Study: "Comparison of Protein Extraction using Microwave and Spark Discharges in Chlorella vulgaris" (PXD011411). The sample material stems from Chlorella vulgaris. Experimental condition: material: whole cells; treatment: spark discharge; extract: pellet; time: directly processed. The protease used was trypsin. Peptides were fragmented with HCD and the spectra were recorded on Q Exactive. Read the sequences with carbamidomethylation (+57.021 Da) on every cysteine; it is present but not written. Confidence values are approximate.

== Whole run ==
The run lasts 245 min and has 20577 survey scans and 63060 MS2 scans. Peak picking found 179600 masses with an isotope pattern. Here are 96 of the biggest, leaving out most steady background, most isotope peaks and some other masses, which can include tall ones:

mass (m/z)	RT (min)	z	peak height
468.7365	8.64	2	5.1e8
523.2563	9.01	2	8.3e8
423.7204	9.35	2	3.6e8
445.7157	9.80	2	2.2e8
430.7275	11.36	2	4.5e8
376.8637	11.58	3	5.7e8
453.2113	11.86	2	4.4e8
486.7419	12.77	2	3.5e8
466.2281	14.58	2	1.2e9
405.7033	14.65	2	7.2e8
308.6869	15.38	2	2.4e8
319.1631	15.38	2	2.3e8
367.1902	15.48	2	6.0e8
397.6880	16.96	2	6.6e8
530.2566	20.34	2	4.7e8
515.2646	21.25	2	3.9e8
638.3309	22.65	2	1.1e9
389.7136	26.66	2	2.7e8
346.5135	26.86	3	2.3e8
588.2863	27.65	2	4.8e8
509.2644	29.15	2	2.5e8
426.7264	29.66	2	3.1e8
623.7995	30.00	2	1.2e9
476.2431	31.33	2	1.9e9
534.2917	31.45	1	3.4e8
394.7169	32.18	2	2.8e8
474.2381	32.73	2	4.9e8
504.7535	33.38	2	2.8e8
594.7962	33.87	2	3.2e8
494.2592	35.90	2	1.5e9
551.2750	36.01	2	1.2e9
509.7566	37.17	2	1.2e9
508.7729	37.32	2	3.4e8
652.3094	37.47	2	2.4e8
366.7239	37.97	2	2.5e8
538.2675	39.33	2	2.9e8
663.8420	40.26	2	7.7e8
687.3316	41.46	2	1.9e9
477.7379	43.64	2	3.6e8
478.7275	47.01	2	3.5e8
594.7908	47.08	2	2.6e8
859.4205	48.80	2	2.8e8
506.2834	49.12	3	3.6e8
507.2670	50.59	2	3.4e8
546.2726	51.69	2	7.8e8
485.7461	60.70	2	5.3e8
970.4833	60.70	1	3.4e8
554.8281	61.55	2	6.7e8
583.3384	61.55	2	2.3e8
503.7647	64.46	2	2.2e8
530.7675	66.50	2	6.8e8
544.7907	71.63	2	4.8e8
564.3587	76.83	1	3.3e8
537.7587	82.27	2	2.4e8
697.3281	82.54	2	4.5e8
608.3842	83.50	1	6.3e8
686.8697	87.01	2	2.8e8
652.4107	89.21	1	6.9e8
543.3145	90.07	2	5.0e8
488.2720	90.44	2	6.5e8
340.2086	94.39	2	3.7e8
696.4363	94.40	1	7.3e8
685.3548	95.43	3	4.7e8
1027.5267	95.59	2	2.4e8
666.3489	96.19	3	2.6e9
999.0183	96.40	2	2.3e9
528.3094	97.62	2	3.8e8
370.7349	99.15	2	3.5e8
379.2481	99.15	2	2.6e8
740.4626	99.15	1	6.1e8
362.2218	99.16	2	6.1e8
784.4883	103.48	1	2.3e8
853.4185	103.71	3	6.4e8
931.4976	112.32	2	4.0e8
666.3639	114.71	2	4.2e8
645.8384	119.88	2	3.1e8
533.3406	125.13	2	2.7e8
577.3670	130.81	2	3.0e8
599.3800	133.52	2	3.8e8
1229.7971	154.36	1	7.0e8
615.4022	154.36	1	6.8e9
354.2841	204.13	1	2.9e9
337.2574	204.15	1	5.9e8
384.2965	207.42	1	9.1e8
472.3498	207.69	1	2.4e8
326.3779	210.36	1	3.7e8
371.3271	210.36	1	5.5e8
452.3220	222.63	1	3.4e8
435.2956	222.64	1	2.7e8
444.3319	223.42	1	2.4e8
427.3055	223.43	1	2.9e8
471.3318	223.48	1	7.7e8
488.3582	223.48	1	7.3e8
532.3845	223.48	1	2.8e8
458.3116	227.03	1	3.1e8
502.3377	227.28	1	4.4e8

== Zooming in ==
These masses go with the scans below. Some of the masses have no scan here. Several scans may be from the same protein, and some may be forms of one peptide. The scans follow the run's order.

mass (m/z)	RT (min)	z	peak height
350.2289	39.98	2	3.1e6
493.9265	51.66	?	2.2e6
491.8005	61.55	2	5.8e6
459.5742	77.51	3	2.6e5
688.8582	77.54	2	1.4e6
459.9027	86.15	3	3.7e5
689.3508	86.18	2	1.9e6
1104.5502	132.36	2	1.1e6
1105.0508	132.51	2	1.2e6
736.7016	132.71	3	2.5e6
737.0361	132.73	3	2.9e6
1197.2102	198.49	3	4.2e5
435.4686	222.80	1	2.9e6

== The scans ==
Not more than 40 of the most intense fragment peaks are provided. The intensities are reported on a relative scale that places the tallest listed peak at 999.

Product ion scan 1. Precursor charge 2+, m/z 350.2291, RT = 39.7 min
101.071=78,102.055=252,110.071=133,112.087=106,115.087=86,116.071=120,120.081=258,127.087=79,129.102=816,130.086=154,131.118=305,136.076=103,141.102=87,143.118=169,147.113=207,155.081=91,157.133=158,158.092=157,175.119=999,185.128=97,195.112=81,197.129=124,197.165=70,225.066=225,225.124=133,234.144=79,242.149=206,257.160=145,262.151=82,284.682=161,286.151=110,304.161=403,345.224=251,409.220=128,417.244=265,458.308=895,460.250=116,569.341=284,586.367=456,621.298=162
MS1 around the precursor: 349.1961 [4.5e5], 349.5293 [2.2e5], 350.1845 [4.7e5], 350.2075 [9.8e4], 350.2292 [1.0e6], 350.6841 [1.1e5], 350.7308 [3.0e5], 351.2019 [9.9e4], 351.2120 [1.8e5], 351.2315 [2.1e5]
Top candidate: LAGLGLR (0.60) or anything else (0.40)
From: Tryptophan synthase beta chain-like PALP domain-containing protein (D9Q98_005916, A0A9D4Z0D6), if the peptide is right
Fragment annotation: y1 175.119, y4 458.308, y6 586.367, y6-NH3 569.341, y3 345.224, b3 242.149, a2 157.133, y1-NH3 158.092, immonium R-NH3 112.087, b2 185.128

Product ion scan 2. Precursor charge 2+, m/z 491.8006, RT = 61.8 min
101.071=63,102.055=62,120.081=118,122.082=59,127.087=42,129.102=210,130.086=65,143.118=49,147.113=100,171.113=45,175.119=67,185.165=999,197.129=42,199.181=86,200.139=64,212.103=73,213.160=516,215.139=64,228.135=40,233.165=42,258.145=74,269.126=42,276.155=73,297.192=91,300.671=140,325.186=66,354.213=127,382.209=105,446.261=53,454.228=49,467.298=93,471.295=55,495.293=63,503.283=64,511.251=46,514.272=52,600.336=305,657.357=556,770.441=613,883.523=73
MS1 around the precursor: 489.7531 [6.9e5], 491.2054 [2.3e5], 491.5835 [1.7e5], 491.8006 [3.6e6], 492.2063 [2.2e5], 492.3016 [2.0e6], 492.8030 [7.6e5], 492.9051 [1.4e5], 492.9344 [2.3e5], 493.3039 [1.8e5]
Top candidate: VLLGPGGIEK (0.99)
From: Malate dehydrogenase (D9Q98_005770, A0A9D4YWQ9)
Fragment annotation: a2 185.165, y8 770.441, y7 657.357, b2 213.160, y6 600.336, y1-H2O 129.102, y6²⁺ 300.671, y1 147.113, y2-H2O 258.145, int(GPG) 212.103, y9 883.523, y2 276.155, int(LGPG) 325.186, y1-NH3 130.086, y5 503.283, immonium E 102.055, y4 446.261, int(PGGIE) 454.228, int(LG-CO) 143.118, int(LG) 171.113, int(GPGG) 269.126, int(GGI) 228.135

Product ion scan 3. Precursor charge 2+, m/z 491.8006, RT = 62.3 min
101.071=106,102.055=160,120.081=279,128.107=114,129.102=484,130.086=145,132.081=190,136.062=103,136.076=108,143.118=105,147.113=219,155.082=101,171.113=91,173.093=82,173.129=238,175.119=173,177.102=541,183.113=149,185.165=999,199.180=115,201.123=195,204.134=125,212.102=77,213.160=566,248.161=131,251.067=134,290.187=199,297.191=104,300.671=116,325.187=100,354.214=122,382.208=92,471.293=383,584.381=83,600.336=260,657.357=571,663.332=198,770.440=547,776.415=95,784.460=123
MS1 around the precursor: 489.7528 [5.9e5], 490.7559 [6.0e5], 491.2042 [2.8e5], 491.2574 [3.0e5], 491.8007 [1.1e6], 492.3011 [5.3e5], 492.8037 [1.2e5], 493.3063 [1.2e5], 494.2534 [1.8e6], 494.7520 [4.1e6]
Same precursor as scan 2. The peaks in common include that scan's b2, y1, y6, y6²⁺, y7 and y8.
Top candidate: VLLGPGGIEK (0.90)
From: Malate dehydrogenase (D9Q98_005770, A0A9D4YWQ9)
Fragment annotation: a2 185.165, y7 657.357, b2 213.160, y8 770.440, y1-H2O 129.102, y6 600.336, y1 147.113, immonium E 102.055, y1-NH3 130.086, y6²⁺ 300.671, int(LGPG) 325.187, int(GPG) 212.102

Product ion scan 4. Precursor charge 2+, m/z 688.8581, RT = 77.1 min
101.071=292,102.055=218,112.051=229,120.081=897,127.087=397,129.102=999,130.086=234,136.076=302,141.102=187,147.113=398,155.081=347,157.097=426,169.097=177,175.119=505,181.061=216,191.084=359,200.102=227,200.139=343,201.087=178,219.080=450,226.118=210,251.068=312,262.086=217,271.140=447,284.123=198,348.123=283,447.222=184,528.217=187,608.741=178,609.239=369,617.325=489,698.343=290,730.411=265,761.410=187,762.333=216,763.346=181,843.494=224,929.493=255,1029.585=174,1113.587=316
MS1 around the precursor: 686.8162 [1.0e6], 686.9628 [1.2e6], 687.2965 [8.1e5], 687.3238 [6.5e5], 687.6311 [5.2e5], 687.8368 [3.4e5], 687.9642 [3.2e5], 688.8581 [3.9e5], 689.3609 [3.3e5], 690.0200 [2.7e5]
Top candidate: M(+15.99)AESVLLGLNGEK (0.99)
From: Malate dehydrogenase (D9Q98_005770, A0A9D4YWQ9)
Fragment annotation: y1-H2O 129.102, y6 617.325, b2 219.080, y1 147.113, a2 191.084, b2-CH4SO 155.081, b3 348.123, y7 730.411, y1-NH3 130.086, y8 843.494, immonium E 102.055, b3-CH4SO 284.123, y4 447.222, y10 1029.585

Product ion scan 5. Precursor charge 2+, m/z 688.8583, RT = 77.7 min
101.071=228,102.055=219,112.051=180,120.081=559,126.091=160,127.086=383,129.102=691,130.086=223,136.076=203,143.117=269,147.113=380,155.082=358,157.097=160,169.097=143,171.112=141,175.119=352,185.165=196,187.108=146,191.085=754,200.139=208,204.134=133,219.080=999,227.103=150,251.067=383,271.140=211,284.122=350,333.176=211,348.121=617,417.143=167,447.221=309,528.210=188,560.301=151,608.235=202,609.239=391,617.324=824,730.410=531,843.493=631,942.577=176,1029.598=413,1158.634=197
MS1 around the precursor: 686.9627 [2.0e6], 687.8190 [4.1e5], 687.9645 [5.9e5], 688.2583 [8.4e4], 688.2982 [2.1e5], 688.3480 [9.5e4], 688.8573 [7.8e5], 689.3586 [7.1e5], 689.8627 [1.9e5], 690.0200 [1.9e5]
Same precursor as scan 4. The peaks in common include scan 4's b2, b3, y1, y4, y6, y7, y8 and y10.
Top candidate: M(+15.99)AESVLLGLNGEK (0.99)
From: Malate dehydrogenase (D9Q98_005770, A0A9D4YWQ9)
Fragment annotation: b2 219.080, y6 617.324, a2 191.085, y1-H2O 129.102, y8 843.493, b3 348.121, y7 730.410, y10 1029.598, y1 147.113, b2-CH4SO 155.082, b3-CH4SO 284.122, y4 447.221, int(LG-CO) 143.117, y1-NH3 130.086, immonium E 102.055, y3 333.176, y11 1158.634, b4-H2O 417.143, y5 560.301, int(SV) 187.108, int(SV-H2O) 169.097, int(LG) 171.112

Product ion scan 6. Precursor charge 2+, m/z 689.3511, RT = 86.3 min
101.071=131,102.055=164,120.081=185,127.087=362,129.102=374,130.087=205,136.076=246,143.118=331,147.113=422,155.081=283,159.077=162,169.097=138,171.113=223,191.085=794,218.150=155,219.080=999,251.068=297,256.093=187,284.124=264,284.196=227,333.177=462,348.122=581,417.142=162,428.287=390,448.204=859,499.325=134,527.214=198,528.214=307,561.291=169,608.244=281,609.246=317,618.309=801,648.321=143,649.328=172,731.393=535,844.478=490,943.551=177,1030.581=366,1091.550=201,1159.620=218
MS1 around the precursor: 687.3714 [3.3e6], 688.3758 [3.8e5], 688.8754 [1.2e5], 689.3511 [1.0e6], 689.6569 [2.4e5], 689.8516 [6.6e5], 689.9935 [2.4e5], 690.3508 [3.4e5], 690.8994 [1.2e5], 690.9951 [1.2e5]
Compared with scan 5, the neutral mass is about 0.99 Da heavier. Recurring here: that scan's b2, b3, y1 and y3. Shifted by that mass: scan 5's y4 to 448.204, y5 to 561.291, y6 to 618.309, y7 to 731.393, y8 to 844.478.
Top candidate: M(+15.99)AESVLLGLN(+0.98)GEK (0.99)
From: Malate dehydrogenase (D9Q98_005770, A0A9D4YWQ9)
Fragment annotation: b2 219.080, y4 448.204, y6 618.309, a2 191.085, b3 348.122, y7 731.393, y8 844.478, y3 333.177, y1 147.113, y1-H2O 129.102, y10 1030.581, int(LG-CO) 143.118, b2-CH4SO 155.081, b3-CH4SO 284.124, int(LLG) 284.196, int(LG) 171.113, y11 1159.620, y1-NH3 130.087, y9 943.551, y5 561.291, immonium E 102.055, b4-H2O 417.142

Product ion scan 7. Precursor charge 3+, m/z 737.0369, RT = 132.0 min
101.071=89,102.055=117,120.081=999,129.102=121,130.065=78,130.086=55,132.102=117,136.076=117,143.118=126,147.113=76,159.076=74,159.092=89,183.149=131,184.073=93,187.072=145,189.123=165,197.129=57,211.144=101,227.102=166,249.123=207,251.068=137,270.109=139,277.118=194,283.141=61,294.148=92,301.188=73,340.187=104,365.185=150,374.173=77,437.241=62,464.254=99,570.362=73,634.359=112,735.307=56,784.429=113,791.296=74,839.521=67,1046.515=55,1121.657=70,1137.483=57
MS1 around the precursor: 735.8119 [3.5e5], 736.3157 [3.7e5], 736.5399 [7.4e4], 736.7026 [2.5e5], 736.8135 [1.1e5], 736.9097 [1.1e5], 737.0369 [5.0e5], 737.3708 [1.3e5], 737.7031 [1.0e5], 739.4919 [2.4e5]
Top candidate: FQ(+0.98)PLPELSEFEQQGLVAM(+15.99)K via the M+1 peak (0.85) or anything else (0.15)
From: Malate dehydrogenase (D9Q98_005770, A0A9D4YWQ9)
Fragment annotation: immonium F 120.081, a2 249.123, b2 277.118, int(Q(+0.98)P) 227.102, y3 365.185, int(PL-CO) 183.149, y1-H2O 129.102, immonium E 102.055, y6 634.359, int(Q(+0.98)PL) 340.187, int(PL) 211.144, y4 464.254, y2 294.148, immonium Q 101.071, b3 374.173, y1 147.113, y3-CH4SO 301.188, y6-CH4SO 570.362, int(Q(+0.98)PLP) 437.241, y1-NH3 130.086

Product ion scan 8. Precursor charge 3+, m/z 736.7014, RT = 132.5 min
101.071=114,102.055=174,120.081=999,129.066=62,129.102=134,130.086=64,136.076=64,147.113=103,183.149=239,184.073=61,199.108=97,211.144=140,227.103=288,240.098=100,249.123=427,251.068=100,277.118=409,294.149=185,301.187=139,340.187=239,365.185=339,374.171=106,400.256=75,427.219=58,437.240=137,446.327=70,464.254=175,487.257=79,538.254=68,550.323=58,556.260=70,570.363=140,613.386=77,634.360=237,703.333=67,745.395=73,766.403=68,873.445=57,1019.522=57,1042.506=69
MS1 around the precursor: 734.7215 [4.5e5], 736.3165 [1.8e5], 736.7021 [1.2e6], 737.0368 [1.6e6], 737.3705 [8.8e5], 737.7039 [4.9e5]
Top candidate: FQ(+0.98)PLPELSEFEQQGLVAM(+15.99)K (0.98)
From: Malate dehydrogenase (D9Q98_005770, A0A9D4YWQ9)
Fragment annotation: immonium F 120.081, a2 249.123, b2 277.118, y3 365.185, int(Q(+0.98)P) 227.103, int(PL-CO) 183.149, int(Q(+0.98)PL) 340.187, y6 634.360, y2 294.149, y4 464.254, immonium E 102.055, y6-CH4SO 570.363, int(PL) 211.144, y3-CH4SO 301.187, int(Q(+0.98)PLP) 437.240, y1-H2O 129.102, immonium Q 101.071, b3 374.171, y1 147.113, int(Q(+0.98)P-CO) 199.108, b4 487.257, y4-CH4SO 400.256, y7-NH3 745.395, int(PELSE) 556.260, b9 1042.506, int(PELSEF) 703.333, y1-NH3 130.086, int(PLPEL) 550.323, int(PELS) 427.219, y8-NH3 873.445, y9 1019.522

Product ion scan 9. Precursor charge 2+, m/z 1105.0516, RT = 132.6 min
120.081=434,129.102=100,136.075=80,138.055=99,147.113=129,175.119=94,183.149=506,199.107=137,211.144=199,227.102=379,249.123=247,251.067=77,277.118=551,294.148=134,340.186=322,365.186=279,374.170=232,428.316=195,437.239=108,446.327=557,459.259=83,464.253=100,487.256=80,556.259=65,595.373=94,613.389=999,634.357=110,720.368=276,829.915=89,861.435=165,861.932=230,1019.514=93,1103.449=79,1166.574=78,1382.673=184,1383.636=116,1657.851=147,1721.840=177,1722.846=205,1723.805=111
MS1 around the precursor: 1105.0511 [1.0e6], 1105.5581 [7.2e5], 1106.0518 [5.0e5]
Top candidate: FQ(+0.98)PLPELSEFEQQGLVAM(+15.99)K via the M+1 peak (0.90)
From: Malate dehydrogenase (D9Q98_005770, A0A9D4YWQ9)
Fragment annotation: b2 277.118, immonium F 120.081, int(Q(+0.98)PL) 340.186, y3 365.186, a2 249.123, b3 374.170, y15+i 1722.846, y12 1382.673, y15 1721.840, y15-CH4SO 1657.851, y2 294.148, y1 147.113, y6 634.357, int(Q(+0.98)PLP) 437.239, y4 464.253, y1-H2O 129.102, y9 1019.514, a4 459.259, b4 487.256, y10 1166.574, int(PELSE) 556.259

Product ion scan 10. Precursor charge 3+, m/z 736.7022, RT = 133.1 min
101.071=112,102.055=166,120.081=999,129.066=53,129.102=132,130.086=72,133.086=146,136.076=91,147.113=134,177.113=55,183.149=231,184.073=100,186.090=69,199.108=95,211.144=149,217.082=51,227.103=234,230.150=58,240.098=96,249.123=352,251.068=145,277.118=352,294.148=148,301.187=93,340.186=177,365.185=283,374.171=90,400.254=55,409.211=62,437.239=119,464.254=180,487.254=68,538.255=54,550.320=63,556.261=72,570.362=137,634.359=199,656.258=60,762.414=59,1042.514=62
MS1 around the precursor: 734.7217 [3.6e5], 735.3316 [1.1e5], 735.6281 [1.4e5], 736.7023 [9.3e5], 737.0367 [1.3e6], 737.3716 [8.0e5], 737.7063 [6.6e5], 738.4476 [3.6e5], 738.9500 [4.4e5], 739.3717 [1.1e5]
The same precursor as scan 8. Recurring here: scan 8's b3, b4, b9, y1, y2, y3, y4 and y6.
Top candidate: FQ(+0.98)PLPELSEFEQQGLVAM(+15.99)K (0.98)
From: Malate dehydrogenase (D9Q98_005770, A0A9D4YWQ9)
Fragment annotation: immonium F 120.081, a2 249.123, b2 277.118, y3 365.185, int(Q(+0.98)P) 227.103, int(PL-CO) 183.149, y6 634.359, y4 464.254, int(Q(+0.98)PL) 340.186, immonium E 102.055, int(PL) 211.144, y2 294.148, y6-CH4SO 570.362, y1 147.113, y1-H2O 129.102, int(Q(+0.98)PLP) 437.239, immonium Q 101.071, int(Q(+0.98)P-CO) 199.108, y3-CH4SO 301.187, b3 374.171, int(PELSE) 556.261, y1-NH3 130.086, b4 487.254, int(PLPEL) 550.320, b9 1042.514, y7 762.414, y2-CH4SO 230.150, y4-CH4SO 400.254, int(SE) 217.082

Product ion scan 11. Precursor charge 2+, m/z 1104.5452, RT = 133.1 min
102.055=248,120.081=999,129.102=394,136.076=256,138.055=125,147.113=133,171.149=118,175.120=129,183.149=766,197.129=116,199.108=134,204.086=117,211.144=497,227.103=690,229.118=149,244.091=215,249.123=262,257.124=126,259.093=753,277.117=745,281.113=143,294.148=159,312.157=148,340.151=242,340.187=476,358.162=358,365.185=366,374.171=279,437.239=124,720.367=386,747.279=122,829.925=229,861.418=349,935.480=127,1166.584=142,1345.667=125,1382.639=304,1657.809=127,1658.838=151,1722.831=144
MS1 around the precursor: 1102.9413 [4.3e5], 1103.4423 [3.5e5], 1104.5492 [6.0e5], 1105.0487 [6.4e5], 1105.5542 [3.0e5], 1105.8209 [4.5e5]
Same neutral mass as scan 8, at another charge. Recurring here: that scan's b2, b3, y1, y2 and y3.
Top candidate: FQ(+0.98)PLPELSEFEQQGLVAM(+15.99)K (0.90)
From: Malate dehydrogenase (D9Q98_005770, A0A9D4YWQ9)
Fragment annotation: immonium F 120.081, b2 277.117, int(Q(+0.98)PL) 340.187, y1-H2O 129.102, y3 365.185, y15²⁺ 861.418, b3 374.171, a2 249.123, immonium E 102.055, y2 294.148, y10 1166.584, y1 147.113, int(Q(+0.98)PLP) 437.239

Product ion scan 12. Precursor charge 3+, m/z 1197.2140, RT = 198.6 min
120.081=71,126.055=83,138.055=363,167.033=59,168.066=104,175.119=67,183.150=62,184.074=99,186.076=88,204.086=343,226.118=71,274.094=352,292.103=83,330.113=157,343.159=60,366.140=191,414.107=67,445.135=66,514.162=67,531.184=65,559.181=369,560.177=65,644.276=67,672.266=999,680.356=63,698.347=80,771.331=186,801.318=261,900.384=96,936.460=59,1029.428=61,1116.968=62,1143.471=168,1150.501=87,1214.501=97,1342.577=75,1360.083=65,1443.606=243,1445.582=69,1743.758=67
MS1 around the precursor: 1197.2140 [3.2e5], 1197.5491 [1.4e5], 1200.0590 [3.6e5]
Top candidate: not identified

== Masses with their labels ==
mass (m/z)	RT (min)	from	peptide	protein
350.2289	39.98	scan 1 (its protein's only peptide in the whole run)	LAGLGLR (uncertain)	Tryptophan synthase beta chain-like PALP domain-containing protein (A0A9D4Z0D6), if the peptide is right (rests on one peptide)
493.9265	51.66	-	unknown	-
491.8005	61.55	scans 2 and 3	VLLGPGGIEK	Malate dehydrogenase (A0A9D4YWQ9)
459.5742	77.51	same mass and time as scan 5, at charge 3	M(+15.99)AESVLLGLNGEK	Malate dehydrogenase (A0A9D4YWQ9)
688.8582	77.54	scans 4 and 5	M(+15.99)AESVLLGLNGEK	Malate dehydrogenase (A0A9D4YWQ9)
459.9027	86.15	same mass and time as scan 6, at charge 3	M(+15.99)AESVLLGLN(+0.98)GEK	Malate dehydrogenase (A0A9D4YWQ9)
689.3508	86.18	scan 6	M(+15.99)AESVLLGLN(+0.98)GEK	Malate dehydrogenase (A0A9D4YWQ9)
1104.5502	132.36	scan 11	FQ(+0.98)PLPELSEFEQQGLVAM(+15.99)K	Malate dehydrogenase (A0A9D4YWQ9)
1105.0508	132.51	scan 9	FQ(+0.98)PLPELSEFEQQGLVAM(+15.99)K via the M+1 peak	Malate dehydrogenase (A0A9D4YWQ9)
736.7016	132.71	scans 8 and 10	FQ(+0.98)PLPELSEFEQQGLVAM(+15.99)K	Malate dehydrogenase (A0A9D4YWQ9)
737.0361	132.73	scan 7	FQ(+0.98)PLPELSEFEQQGLVAM(+15.99)K via the M+1 peak	Malate dehydrogenase (A0A9D4YWQ9)
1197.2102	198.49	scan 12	unknown	-
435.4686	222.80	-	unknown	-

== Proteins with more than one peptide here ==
- Scans 2, 3, 4, 5, 6, 7, 8, 9, 10 and 11: 3 peptides of Malate dehydrogenase (D9Q98_005770, A0A9D4YWQ9). These scans cover residues 287-299 and 322-350 of its 367 residues.